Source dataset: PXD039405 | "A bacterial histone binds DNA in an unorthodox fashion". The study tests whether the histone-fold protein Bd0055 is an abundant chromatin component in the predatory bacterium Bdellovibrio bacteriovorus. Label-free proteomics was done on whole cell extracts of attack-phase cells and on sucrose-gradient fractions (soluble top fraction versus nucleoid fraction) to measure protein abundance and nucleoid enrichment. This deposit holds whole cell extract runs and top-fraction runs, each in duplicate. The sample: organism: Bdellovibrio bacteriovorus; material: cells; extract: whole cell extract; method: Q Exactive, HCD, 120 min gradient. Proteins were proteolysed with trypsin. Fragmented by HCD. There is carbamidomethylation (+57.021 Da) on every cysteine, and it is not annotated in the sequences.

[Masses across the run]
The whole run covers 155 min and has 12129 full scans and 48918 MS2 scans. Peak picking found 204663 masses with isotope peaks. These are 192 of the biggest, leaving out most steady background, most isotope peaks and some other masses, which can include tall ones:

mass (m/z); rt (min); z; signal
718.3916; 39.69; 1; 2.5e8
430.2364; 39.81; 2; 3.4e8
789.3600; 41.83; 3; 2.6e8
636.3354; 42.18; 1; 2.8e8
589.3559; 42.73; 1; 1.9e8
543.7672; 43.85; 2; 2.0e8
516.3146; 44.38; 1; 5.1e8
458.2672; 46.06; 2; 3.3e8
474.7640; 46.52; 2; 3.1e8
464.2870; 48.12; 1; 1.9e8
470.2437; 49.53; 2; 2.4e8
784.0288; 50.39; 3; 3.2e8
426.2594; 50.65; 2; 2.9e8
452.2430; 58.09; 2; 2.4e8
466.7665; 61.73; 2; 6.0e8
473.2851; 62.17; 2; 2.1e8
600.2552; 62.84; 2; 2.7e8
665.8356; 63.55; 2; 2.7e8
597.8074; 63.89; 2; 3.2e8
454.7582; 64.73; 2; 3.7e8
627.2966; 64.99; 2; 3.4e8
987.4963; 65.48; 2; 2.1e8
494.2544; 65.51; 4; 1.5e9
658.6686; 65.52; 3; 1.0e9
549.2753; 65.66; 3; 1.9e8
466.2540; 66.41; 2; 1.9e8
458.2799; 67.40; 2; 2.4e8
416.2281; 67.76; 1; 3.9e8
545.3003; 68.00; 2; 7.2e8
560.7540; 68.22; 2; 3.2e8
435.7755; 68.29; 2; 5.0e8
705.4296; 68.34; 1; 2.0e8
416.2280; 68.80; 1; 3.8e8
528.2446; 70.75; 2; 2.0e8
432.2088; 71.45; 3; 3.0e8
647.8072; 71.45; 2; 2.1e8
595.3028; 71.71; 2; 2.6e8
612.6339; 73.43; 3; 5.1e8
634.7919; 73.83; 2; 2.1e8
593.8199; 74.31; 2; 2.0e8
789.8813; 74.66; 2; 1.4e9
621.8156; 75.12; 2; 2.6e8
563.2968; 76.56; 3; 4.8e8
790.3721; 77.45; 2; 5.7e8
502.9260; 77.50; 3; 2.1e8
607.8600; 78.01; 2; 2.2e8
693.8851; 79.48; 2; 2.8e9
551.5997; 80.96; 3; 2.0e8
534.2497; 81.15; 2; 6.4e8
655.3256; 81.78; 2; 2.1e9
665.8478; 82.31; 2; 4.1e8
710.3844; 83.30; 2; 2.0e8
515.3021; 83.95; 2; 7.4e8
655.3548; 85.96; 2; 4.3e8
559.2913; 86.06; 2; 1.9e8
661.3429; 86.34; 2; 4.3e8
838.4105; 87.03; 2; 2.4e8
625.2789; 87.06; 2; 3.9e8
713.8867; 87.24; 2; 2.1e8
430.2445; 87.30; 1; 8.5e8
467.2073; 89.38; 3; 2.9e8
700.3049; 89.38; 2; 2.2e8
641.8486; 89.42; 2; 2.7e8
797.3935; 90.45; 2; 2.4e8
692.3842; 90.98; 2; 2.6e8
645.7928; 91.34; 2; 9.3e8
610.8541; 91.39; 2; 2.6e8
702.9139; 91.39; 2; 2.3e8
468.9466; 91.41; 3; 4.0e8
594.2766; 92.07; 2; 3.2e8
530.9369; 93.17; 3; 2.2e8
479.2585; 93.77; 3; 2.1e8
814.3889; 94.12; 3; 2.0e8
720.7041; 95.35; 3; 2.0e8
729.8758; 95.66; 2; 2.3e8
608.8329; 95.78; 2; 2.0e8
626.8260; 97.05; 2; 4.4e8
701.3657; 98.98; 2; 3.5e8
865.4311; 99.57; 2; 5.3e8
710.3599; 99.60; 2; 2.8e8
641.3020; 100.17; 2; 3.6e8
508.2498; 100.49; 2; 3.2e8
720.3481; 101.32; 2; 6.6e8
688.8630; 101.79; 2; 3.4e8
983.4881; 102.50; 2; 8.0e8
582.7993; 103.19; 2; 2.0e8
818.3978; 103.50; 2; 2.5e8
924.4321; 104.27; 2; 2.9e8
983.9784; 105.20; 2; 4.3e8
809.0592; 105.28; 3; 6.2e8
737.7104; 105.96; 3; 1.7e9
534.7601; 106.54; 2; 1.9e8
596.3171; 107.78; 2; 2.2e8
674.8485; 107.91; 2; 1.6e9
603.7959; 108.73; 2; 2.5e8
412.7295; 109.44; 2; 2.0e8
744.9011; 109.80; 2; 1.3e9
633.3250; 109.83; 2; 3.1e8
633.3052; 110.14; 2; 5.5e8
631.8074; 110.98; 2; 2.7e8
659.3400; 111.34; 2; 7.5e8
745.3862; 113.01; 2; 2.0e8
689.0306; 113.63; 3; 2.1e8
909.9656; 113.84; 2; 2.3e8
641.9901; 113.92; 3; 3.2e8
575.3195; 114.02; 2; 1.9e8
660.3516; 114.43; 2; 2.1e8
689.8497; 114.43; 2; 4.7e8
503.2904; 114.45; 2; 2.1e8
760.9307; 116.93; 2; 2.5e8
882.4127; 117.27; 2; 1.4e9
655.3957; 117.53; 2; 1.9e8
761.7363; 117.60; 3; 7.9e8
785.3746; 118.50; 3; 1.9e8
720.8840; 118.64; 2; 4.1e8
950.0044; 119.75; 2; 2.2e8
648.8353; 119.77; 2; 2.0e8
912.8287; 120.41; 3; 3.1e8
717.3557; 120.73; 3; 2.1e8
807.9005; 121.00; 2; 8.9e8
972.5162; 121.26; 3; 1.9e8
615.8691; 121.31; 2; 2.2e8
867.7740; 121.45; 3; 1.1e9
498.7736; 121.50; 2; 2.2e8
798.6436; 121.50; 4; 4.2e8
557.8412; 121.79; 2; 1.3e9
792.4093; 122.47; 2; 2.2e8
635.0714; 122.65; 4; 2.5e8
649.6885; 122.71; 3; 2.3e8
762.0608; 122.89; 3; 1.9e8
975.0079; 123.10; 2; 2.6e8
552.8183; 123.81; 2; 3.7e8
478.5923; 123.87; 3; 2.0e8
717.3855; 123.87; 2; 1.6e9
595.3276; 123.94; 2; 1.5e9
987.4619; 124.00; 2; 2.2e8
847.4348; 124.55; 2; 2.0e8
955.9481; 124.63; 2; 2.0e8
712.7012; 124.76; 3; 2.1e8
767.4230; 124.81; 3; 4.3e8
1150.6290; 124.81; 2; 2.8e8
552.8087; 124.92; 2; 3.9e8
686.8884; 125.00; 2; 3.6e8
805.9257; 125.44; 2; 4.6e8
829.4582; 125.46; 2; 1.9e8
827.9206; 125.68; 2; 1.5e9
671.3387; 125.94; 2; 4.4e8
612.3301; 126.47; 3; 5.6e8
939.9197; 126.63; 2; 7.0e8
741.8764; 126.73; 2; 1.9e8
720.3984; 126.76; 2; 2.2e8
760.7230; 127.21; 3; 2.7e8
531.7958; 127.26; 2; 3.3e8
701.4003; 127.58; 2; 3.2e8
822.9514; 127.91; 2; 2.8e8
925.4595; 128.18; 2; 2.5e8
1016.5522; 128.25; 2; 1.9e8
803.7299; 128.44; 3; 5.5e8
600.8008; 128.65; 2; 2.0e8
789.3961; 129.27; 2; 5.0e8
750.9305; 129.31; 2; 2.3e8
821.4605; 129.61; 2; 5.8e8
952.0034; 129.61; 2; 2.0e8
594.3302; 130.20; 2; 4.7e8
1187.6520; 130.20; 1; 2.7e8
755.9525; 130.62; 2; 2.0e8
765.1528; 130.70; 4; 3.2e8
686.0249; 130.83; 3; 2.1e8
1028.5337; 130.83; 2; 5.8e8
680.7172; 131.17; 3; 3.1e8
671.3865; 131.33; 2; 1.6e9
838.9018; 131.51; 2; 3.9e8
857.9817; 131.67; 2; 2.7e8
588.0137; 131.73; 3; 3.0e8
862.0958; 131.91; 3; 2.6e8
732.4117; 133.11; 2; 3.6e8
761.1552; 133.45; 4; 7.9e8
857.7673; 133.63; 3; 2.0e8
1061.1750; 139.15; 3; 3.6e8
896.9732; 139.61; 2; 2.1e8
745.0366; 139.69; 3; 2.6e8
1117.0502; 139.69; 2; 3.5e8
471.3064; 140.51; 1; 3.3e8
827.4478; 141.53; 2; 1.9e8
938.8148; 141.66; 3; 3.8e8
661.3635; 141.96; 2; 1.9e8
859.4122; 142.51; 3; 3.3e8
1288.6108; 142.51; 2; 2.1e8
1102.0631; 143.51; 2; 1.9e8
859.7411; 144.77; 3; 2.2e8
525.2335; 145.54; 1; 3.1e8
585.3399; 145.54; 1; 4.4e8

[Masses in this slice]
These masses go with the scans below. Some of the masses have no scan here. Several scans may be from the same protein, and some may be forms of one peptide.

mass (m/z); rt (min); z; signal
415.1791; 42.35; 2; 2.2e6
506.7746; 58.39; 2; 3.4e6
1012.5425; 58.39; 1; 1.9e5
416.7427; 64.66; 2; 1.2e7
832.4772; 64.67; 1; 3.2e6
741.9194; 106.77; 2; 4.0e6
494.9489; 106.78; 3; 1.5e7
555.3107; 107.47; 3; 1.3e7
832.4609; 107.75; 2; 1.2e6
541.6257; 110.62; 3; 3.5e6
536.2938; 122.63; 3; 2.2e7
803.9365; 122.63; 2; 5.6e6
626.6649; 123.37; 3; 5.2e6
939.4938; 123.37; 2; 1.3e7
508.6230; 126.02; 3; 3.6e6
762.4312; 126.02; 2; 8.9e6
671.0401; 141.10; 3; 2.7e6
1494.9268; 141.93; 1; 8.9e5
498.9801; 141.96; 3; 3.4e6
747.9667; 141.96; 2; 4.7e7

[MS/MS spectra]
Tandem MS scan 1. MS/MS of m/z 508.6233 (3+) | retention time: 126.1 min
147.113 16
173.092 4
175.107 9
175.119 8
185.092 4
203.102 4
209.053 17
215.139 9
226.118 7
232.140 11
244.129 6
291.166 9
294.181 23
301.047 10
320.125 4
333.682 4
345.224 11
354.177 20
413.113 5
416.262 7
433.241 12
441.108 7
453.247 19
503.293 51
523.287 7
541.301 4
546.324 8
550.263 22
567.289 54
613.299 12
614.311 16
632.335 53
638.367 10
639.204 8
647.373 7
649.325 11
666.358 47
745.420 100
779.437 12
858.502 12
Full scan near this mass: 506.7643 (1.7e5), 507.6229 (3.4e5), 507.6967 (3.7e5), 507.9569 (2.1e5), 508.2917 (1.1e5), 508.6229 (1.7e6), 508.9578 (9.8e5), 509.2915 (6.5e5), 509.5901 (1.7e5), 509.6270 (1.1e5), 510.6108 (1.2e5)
Peak identities: y1 = 175.119; b2 = 226.118; y2 = 232.140; y3 = 345.224; b4 = 354.177; y4 = 416.262; b5 = 453.247; y5 = 503.293; b6-NH3 = 550.263; b6 = 567.289; y6 = 632.335; b7-NH3 = 649.325; b7 = 666.358; y7 = 745.420; b8 = 779.437; y8 = 858.502
Proposed sequence: PQGAVNVILESALGR
Match confidence: high, 99%
Protein: enoyl-CoA hydratase (Bd1836, Q6MM12)

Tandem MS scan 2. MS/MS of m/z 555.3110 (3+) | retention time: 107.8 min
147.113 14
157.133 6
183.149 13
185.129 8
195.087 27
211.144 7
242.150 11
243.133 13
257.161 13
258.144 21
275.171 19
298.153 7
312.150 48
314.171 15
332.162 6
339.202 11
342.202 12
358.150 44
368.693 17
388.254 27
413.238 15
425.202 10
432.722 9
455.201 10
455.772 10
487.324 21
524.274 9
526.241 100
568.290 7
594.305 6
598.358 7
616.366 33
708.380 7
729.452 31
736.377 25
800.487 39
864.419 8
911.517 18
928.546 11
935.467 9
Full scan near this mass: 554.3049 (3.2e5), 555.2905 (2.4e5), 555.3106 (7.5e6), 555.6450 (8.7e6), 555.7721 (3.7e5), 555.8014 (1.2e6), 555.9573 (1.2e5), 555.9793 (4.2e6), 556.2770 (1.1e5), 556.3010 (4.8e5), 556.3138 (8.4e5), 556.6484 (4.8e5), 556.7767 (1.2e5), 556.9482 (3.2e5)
Peak identities: y1 = 147.113; int(AL-CO) = 157.133; int(PL-CO) = 183.149; int(AL) = 185.129; b2 = 195.087; int(PL) = 211.144; int(LQ) = 242.150; int(LE) = 243.133; y2-H2O = 257.161; y2-NH3 = 258.144; y2 = 275.171; b6(2+) = 312.150; int(ALE) = 314.171; int(YPA) = 332.162; int(PLQ) = 339.202; int(LEV) = 342.202; b3 = 358.150; b7(2+) = 368.693; y3 = 388.254; int(ALEV) = 413.238; b8(2+) = 432.722; b4 = 455.201; y8-H2O(2+) = 455.772; y4 = 487.324; b5 = 526.241; y5-H2O = 598.358; y5 = 616.366; a7 = 708.380; y6 = 729.452; b7 = 736.377; y7 = 800.487; y8-NH3 = 911.517; y8 = 928.546; b9 = 935.467
Proposed sequence: GHYPAPLQALEVIQK
Match confidence: high, 99%
Protein: enoyl-CoA hydratase (Bd1836, Q6MM12)

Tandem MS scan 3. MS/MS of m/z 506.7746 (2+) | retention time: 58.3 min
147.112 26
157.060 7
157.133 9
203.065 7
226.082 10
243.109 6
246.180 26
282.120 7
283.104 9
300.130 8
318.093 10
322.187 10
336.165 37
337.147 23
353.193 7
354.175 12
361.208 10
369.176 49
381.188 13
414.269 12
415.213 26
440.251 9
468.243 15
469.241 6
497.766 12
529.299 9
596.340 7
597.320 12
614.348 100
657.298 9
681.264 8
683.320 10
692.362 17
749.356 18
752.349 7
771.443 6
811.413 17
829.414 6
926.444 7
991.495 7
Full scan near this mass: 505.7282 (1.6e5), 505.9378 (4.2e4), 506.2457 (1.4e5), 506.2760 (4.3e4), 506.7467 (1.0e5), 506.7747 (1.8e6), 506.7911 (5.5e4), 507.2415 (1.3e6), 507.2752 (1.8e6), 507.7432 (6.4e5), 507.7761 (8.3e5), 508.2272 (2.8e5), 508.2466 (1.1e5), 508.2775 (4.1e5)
Peak identities: y1 = 147.112; b2-NH3 = 226.082; b2 = 243.109; y2 = 246.180; b3-H2O = 282.120; b3-NH3 = 283.104; b3 = 300.130; y3 = 361.208; int(PGVD) = 369.176; b4-H2O = 381.188; int(PGVDV) = 468.243; prec-H2O(2+) = 497.766; y6-H2O = 596.340; y6-NH3 = 597.320; y6 = 614.348; b8-H2O = 749.356
Proposed sequence: QNGVPGVDVK
Match confidence: high, 99%
Protein: enoyl-CoA hydratase (Bd1836, Q6MM12)

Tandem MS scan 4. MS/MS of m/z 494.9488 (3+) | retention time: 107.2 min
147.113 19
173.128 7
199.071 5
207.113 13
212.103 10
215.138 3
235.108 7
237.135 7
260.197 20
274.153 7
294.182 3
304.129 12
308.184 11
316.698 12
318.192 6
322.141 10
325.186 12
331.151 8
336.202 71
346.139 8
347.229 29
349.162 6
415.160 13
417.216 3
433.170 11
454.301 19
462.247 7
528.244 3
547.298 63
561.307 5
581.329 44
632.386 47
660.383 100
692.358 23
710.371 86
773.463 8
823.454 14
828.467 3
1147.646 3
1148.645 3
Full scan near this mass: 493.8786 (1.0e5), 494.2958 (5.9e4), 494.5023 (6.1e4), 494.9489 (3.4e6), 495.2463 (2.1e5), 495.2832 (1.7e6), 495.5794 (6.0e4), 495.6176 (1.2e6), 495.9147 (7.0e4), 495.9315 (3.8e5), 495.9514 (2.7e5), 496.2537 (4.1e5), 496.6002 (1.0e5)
Peak identities: y1 = 147.113; int(SF-CO) = 207.113; int(PN) = 212.103; int(SF) = 235.108; int(VH) = 237.135; y2 = 260.197; b5(2+) = 274.153; int(SFS-H2O) = 304.129; b3-H2O = 318.192; int(SFS) = 322.141; int(PNL) = 325.186; b3 = 336.202; y3 = 347.229; int(HPN) = 349.162; int(HPNL) = 462.247; b5 = 547.298; y5 = 581.329; a6 = 632.386; b6 = 660.383; y6-H2O = 692.358; y6 = 710.371; b7 = 773.463; y7 = 823.454
Proposed sequence: VVHPNLLESFSLK
Match confidence: high, 99%
Protein: enoyl-CoA hydratase (Bd1836, Q6MM12)

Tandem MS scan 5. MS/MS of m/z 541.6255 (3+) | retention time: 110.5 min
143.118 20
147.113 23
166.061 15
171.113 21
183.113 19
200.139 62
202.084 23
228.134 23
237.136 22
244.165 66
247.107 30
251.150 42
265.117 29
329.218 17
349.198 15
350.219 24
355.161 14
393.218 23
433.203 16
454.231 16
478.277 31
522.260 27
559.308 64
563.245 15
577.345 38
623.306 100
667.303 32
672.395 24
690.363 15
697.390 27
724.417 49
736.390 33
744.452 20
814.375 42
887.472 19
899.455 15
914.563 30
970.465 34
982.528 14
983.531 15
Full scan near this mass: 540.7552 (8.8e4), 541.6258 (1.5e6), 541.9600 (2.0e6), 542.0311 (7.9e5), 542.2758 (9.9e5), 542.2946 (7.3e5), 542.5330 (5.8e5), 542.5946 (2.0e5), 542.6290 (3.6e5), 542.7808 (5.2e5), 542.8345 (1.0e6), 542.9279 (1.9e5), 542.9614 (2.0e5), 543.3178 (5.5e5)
Peak identities: y1 = 147.113; a2 = 200.139; b2 = 228.134; y3-CH4SO = 329.218; int(IHV) = 350.219; y3 = 393.218; b4 = 478.277; y4 = 522.260; y5-CH4SO = 559.308; b5 = 577.345; y5 = 623.306; y6-CH4SO = 672.395; b6 = 724.417; y6 = 736.390; b7 = 887.472; y7 = 899.455; y8-CH4SO = 982.528; b8-NH3 = 983.531
Proposed sequence: NLIHVFYLTEM(ox)VK
Match confidence: high, 99%
Protein: enoyl-CoA hydratase (Bd1836, Q6MM12)

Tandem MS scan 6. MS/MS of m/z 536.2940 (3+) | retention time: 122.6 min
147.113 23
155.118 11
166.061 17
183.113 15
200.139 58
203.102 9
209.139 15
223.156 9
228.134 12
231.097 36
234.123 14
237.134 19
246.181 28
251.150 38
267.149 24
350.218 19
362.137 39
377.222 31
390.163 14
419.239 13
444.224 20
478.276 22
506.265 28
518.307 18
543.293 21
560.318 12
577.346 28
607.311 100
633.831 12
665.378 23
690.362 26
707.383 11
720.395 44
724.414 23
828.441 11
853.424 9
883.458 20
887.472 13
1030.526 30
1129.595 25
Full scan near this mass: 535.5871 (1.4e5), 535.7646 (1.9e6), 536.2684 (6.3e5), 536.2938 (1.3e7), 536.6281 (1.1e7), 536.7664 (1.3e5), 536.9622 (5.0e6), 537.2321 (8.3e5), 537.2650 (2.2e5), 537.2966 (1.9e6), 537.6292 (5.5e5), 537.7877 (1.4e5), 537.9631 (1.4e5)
Relative to scan 5, the neutral mass is about 15.99 Da lighter. Recurring here: scan 5's b2, b4, b5, b6, b7 and y1. Moved by the same mass: that scan's y3 to 377.222, y4 to 506.265, y5 to 607.311, y6 to 720.395, y7 to 883.458.
Peak identities: y1 = 147.113; a2 = 200.139; int(TE-CO) = 203.102; int(HV-CO) = 209.139; int(IH-CO) = 223.156; b2 = 228.134; int(TE) = 231.097; int(HV) = 237.134; y2 = 246.181; int(IH) = 251.150; int(IHV) = 350.218; int(TEM) = 362.137; y3 = 377.222; b4 = 478.276; y4 = 506.265; b5-NH3 = 560.318; b5 = 577.346; y5 = 607.311; y10(2+) = 633.831; b6-NH3 = 707.383; y6 = 720.395; b6 = 724.414; y7 = 883.458; b7 = 887.472; y8 = 1030.526; y9 = 1129.595
Proposed sequence: NLIHVFYLTEMVK
Match confidence: high, 99%
Protein: enoyl-CoA hydratase (Bd1836, Q6MM12)

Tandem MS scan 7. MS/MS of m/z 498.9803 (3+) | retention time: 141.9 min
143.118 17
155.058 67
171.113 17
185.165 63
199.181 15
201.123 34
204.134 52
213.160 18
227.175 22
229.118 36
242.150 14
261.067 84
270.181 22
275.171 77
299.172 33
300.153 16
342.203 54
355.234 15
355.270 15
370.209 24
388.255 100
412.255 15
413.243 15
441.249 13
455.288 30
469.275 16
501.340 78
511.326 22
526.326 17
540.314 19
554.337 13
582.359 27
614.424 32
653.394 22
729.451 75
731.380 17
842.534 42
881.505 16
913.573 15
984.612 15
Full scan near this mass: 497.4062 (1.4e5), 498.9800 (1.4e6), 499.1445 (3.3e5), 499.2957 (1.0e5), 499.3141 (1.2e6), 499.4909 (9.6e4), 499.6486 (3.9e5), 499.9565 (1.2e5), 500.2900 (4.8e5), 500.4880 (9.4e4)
Peak identities: int(IG-CO) = 143.118; int(IG) = 171.113; a2 = 185.165; int(II-CO) = 199.181; int(LD-CO) = 201.123; y2 = 204.134; b2 = 213.160; int(II) = 227.175; int(LD) = 229.118; int(LQ) = 242.150; b3 = 270.181; y3 = 275.171; int(GLQ) = 299.172; int(ALD) = 300.153; int(LDI) = 342.203; int(ILAG) = 355.234; int(GLQA) = 370.209; y4 = 388.255; int(IGLQ) = 412.255; int(LDII) = 455.288; y5 = 501.340; b5 = 511.326; b6 = 582.359; y6 = 614.424; b7 = 653.394; y7 = 729.451; y8 = 842.534; b9 = 881.505; y9 = 913.573; y10 = 984.612
Proposed sequence: VIGLQAALDIILAGK
Match confidence: high, 99%
Protein: enoyl-CoA hydratase (Bd1836, Q6MM12)

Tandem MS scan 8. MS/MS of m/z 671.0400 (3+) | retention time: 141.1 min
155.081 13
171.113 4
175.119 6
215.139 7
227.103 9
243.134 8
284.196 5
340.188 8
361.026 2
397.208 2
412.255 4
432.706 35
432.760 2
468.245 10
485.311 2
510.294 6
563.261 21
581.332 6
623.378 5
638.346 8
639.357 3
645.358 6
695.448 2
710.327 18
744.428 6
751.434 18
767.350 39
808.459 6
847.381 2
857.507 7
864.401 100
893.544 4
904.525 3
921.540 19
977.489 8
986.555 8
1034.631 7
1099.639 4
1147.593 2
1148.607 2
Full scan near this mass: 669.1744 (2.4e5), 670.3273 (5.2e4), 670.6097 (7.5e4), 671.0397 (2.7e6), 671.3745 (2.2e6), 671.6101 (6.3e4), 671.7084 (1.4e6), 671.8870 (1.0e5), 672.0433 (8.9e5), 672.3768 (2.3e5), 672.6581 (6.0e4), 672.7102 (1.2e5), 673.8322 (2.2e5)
Peak identities: no assignments
Proposed sequence: unknown

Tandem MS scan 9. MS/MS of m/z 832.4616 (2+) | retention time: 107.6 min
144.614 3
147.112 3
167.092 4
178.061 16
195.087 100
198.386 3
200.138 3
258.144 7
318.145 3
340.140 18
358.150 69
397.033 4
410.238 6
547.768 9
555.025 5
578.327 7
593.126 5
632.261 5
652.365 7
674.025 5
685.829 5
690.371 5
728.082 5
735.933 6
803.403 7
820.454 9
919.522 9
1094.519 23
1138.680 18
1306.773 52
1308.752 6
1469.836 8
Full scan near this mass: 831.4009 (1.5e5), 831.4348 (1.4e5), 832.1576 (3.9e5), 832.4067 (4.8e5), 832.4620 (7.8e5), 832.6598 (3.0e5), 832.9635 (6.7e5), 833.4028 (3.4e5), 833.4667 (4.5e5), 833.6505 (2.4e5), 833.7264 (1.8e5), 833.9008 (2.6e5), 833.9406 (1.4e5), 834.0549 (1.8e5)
Same neutral mass as scan 2, in a different charge state and at about the same time. Shared peaks include scan 2's b2, b3 and y1.
Peak identities: y1 = 147.112; a2 = 167.092; b2 = 195.087; y2-NH3 = 258.144; b3-H2O = 340.140; b3 = 358.150; int(APLQ) = 410.238; int(PAPLQA) = 578.327; int(PLQALE) = 652.365; y10 = 1138.680; y12 = 1306.773; y13 = 1469.836
Proposed sequence: GHYPAPLQALEVIQK
Match confidence: fairly high, 90%
Protein: enoyl-CoA hydratase (Bd1836, Q6MM12)

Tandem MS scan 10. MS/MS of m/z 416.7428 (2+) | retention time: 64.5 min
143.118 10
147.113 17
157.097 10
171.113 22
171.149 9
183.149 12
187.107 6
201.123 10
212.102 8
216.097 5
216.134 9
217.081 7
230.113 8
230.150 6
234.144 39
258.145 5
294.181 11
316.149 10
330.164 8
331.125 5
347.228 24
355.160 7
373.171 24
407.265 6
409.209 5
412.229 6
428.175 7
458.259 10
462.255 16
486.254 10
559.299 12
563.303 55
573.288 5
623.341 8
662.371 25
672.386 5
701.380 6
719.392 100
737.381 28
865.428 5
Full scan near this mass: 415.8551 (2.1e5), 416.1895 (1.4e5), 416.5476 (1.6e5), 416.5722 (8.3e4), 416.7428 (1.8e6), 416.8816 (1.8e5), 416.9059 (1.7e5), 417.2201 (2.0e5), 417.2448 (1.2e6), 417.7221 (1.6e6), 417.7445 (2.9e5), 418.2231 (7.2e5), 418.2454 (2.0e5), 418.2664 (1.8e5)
Peak identities: a2 = 143.118; y1 = 147.113; int(GV) = 157.097; b2 = 171.113; int(VT) = 201.123; y2-H2O = 216.134; int(TD) = 217.081; y2 = 234.144; int(GVT) = 258.145; int(VTD) = 316.149; int(TDI) = 330.164; y3 = 347.228; int(GVTD) = 373.171; a5 = 458.259; y4 = 462.255; b5 = 486.254; y5 = 563.303; y6 = 662.371; y7-H2O = 701.380; y7 = 719.392
Proposed sequence: LGVTDISK
Match confidence: high, 99%
Protein: enoyl-CoA hydratase (Bd1836, Q6MM12)

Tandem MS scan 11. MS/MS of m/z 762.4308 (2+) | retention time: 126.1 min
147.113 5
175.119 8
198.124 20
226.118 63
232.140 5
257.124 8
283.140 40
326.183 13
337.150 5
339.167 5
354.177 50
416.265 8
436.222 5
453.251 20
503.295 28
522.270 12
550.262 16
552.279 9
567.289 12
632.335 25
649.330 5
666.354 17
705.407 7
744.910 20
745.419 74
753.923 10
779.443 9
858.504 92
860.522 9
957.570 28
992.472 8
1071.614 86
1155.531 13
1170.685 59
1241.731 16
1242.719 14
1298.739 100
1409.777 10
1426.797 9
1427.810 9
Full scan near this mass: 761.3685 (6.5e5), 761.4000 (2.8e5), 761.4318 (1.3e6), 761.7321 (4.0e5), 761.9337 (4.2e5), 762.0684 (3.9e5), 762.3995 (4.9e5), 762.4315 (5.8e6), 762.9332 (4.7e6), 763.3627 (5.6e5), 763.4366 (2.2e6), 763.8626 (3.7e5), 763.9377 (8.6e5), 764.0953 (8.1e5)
The same neutral mass as scan 1, in a different charge state and at about the same time. Shared peaks include that scan's b8, y1, y2, y4, y5, y6, y7 and y8.
Peak identities: y1 = 175.119; a2 = 198.124; b2 = 226.118; y2 = 232.140; int(QGA) = 257.124; b3 = 283.140; a4 = 326.183; b4-NH3 = 337.150; b4 = 354.177; y4 = 416.265; b5-NH3 = 436.222; b5 = 453.251; y5 = 503.295; b6-NH3 = 550.262; b6 = 567.289; y6 = 632.335; b7-NH3 = 649.330; b7 = 666.354; y7 = 745.419; prec-NH3(2+) = 753.923; b8 = 779.443; y8 = 858.504; y9 = 957.570; y10 = 1071.614; y11 = 1170.685; y12 = 1241.731; y13 = 1298.739; y14-NH3 = 1409.777; y14 = 1426.797; y14 M+1 = 1427.810
Proposed sequence: PQGAVNVILESALGR
Match confidence: high, 99%
Protein: enoyl-CoA hydratase (Bd1836, Q6MM12)

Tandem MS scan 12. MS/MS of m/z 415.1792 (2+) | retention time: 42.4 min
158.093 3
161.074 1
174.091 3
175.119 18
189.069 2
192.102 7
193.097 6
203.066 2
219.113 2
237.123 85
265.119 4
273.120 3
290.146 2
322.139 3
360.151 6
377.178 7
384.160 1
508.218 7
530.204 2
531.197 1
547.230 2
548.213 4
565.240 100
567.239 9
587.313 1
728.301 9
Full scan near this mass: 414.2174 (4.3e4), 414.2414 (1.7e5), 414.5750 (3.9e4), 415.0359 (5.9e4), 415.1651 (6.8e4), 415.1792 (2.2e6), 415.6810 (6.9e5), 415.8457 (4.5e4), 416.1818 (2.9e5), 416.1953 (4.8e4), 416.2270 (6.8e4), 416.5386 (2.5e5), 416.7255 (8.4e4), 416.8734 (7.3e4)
Peak identities: y1-NH3 = 158.093; int(GM-CO) = 161.074; y1 = 175.119; int(GM) = 189.069; int(SD) = 203.066; a2 = 237.123; b2 = 265.119; y2-NH3 = 273.120; y2 = 290.146; b3 = 322.139; y3-NH3 = 360.151; y3 = 377.178; y4 = 508.218; y5-H2O = 547.230; y5-NH3 = 548.213; y5 = 565.240; y6 = 728.301
Proposed sequence: TYGMSDR
Match confidence: high, 99%
Protein: enoyl-CoA hydratase (Bd1836, Q6MM12)

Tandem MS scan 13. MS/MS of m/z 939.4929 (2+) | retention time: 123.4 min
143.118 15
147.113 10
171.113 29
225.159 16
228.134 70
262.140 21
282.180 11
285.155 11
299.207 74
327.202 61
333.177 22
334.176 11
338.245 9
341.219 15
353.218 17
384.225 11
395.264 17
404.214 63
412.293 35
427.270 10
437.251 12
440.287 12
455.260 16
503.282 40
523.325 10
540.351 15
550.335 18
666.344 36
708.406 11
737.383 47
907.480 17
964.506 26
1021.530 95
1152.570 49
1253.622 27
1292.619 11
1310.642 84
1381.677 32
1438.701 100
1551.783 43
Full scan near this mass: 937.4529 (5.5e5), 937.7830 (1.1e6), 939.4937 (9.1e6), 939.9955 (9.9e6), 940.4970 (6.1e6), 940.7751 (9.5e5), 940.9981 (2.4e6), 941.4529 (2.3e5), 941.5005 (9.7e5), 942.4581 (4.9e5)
Peak identities: a2 = 143.118; y1 = 147.113; b2 = 171.113; b3 = 228.134; y2 = 262.140; int(GGGI) = 285.155; a4 = 299.207; b4 = 327.202; y3 = 333.177; int(AYV) = 334.176; int(VLGA) = 341.219; y4 = 404.214; a5 = 412.293; b5 = 440.287; y5 = 503.282; b7-H2O = 550.335; y6 = 666.344; b9-H2O = 708.406; y7 = 737.383; y9 = 907.480; y10 = 964.506; y11 = 1021.530; y12 = 1152.570; y13 = 1253.622; y14-H2O = 1292.619; y14 = 1310.642; y15 = 1381.677; y16 = 1438.701; y17 = 1551.783
Proposed sequence: GLGVLGAGTMGGGIAYVAADK
Match confidence: high, 99%
Protein: enoyl-CoA hydratase (Bd1836, Q6MM12)

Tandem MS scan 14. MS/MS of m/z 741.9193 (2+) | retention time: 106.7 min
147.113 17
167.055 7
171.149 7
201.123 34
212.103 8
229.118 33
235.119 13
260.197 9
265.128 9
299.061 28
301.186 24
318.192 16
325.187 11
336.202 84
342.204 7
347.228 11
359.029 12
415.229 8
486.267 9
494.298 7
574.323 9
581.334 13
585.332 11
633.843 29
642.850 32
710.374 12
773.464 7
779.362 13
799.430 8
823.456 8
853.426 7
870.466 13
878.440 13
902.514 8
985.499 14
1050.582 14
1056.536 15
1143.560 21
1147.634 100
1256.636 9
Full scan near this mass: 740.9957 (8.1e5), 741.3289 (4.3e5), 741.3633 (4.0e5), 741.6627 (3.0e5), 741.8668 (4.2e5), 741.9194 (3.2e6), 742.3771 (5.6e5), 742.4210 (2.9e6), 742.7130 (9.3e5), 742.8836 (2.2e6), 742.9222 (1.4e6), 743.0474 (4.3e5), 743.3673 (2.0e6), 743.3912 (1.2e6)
The same neutral mass as scan 4, at another charge and at about the same time. Shared peaks include scan 4's b3, b7, y1, y2, y3, y5, y6 and y7.
Peak identities: y1 = 147.113; a2 = 171.149; int(SL) = 201.123; int(PN) = 212.103; int(HP) = 235.119; y2 = 260.197; b3-H2O = 318.192; int(PNL) = 325.187; b3 = 336.202; y3 = 347.228; b9-H2O(2+) = 486.267; y4 = 494.298; y10(2+) = 574.323; y5 = 581.334; y11-H2O(2+) = 633.843; y11(2+) = 642.850; y6 = 710.374; b7 = 773.464; y7 = 823.456; b8 = 902.514; y9 = 1050.582; y10 = 1147.634
Proposed sequence: VVHPNLLESFSLK
Match confidence: high, 99%
Protein: enoyl-CoA hydratase (Bd1836, Q6MM12)
Probable second peptide in the scan: DILSADADVVANPGK (2+), giving b2 = 229.118; y3 = 301.186; b3 = 342.204; y4 = 415.229; y6 = 585.332; y8 = 799.430; y9 = 870.466; y10 = 985.499; y11 = 1056.536; y12 = 1143.560

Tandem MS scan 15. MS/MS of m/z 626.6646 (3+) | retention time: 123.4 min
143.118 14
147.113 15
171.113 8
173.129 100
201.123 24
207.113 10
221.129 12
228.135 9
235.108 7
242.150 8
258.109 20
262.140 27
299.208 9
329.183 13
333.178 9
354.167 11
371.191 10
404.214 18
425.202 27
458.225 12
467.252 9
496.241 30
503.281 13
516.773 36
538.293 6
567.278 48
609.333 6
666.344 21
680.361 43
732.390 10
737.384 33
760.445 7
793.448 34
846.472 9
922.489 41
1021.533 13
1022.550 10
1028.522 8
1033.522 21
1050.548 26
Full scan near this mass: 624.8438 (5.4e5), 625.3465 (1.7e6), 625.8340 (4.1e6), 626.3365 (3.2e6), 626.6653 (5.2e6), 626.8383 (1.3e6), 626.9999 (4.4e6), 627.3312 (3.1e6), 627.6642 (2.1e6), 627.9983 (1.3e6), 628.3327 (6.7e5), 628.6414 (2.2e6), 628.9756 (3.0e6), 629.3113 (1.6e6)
Same neutral mass as scan 13, at another charge and at about the same time. Shared peaks include scan 13's y1, y2, y3, y4, y5, y6, y7 and y11.
Peak identities: a2 = 143.118; y1 = 147.113; b2 = 171.113; b3 = 228.135; int(LGA) = 242.150; int(AAD) = 258.109; y2 = 262.140; y3 = 333.178; y4 = 404.214; y5 = 503.281; y6 = 666.344; y7 = 737.384; y11 = 1021.533; b13 = 1028.522
Proposed sequence: GLGVLGAGTMGGGIAYVAADK
Match confidence: high, 99%
Protein: enoyl-CoA hydratase (Bd1836, Q6MM12)
Probable second peptide in the scan: SLQELLAAYDK (2+), giving b2 = 201.123; b3 = 329.183; y3 = 425.202; b4 = 458.225; y4 = 496.241; y5 = 567.278; y6 = 680.361; y7 = 793.448; y8 = 922.489; y9 = 1050.548

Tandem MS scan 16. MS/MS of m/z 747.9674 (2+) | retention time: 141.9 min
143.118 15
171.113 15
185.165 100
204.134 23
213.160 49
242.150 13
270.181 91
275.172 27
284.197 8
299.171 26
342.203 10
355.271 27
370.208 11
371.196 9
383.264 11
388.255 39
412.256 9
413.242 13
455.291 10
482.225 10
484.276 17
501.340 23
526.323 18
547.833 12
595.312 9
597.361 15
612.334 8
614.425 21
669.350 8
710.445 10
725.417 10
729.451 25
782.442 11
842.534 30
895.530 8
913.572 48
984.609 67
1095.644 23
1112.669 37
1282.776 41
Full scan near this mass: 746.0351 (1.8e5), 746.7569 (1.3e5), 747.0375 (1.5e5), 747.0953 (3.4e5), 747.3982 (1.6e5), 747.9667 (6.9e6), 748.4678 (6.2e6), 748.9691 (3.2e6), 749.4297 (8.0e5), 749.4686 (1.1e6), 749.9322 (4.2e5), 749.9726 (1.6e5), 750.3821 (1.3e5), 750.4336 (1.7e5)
Same neutral mass as scan 7, in a different charge state and at about the same time. The peaks in common include scan 7's y3, y4, y5, y6, y7, y8, y9 and y10.
Peak identities: int(IG-CO) = 143.118; int(IG) = 171.113; a2 = 185.165; y2 = 204.134; b2 = 213.160; int(LQ) = 242.150; b3 = 270.181; y3 = 275.172; int(IGL) = 284.197; int(GLQ) = 299.171; int(LDI) = 342.203; a4 = 355.271; int(GLQA) = 370.208; b4 = 383.264; y4 = 388.255; int(IGLQ) = 412.256; int(ALDI) = 413.242; y5 = 501.340; y11-H2O(2+) = 547.833; y6 = 614.425; y7 = 729.451; y8 = 842.534; y9 = 913.572; y10 = 984.609; y11-NH3 = 1095.644; y11 = 1112.669; y13 = 1282.776
Proposed sequence: VIGLQAALDIILAGK
Match confidence: high, 99%
Protein: enoyl-CoA hydratase (Bd1836, Q6MM12)

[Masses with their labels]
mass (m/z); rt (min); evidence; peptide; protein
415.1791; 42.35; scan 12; TYGMSDR; enoyl-CoA hydratase (Q6MM12)
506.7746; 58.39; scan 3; QNGVPGVDVK; enoyl-CoA hydratase (Q6MM12)
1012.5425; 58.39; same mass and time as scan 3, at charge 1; QNGVPGVDVK; enoyl-CoA hydratase (Q6MM12)
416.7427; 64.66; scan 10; LGVTDISK; enoyl-CoA hydratase (Q6MM12)
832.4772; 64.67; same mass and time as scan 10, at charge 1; LGVTDISK; enoyl-CoA hydratase (Q6MM12)
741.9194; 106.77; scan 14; VVHPNLLESFSLK; enoyl-CoA hydratase (Q6MM12)
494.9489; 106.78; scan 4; VVHPNLLESFSLK; enoyl-CoA hydratase (Q6MM12)
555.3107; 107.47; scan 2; GHYPAPLQALEVIQK; enoyl-CoA hydratase (Q6MM12)
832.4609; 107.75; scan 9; GHYPAPLQALEVIQK; enoyl-CoA hydratase (Q6MM12)
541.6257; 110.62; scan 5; NLIHVFYLTEM(ox)VK; enoyl-CoA hydratase (Q6MM12)
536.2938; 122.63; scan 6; NLIHVFYLTEMVK; enoyl-CoA hydratase (Q6MM12)
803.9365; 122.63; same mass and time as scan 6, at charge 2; NLIHVFYLTEMVK; enoyl-CoA hydratase (Q6MM12)
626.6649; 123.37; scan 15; GLGVLGAGTMGGGIAYVAADK; enoyl-CoA hydratase (Q6MM12)
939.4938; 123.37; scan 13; GLGVLGAGTMGGGIAYVAADK; enoyl-CoA hydratase (Q6MM12)
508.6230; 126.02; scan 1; PQGAVNVILESALGR; enoyl-CoA hydratase (Q6MM12)
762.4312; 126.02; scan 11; PQGAVNVILESALGR; enoyl-CoA hydratase (Q6MM12)
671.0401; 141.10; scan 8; unlabelled; -
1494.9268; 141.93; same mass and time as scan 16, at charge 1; VIGLQAALDIILAGK; enoyl-CoA hydratase (Q6MM12)
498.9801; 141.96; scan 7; VIGLQAALDIILAGK; enoyl-CoA hydratase (Q6MM12)
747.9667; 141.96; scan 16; VIGLQAALDIILAGK; enoyl-CoA hydratase (Q6MM12)

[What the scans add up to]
- Scans 1, 2, 3, 4, 5, 6, 7, 9, 10, 11, 12, 13, 14, 15 and 16: 9 peptides of enoyl-CoA hydratase (Bd1836, Q6MM12). These scans cover residues 156-170, 186-198, 217-231, 248-269, 283-303, 305-314 and 320-340 of its 717 residues.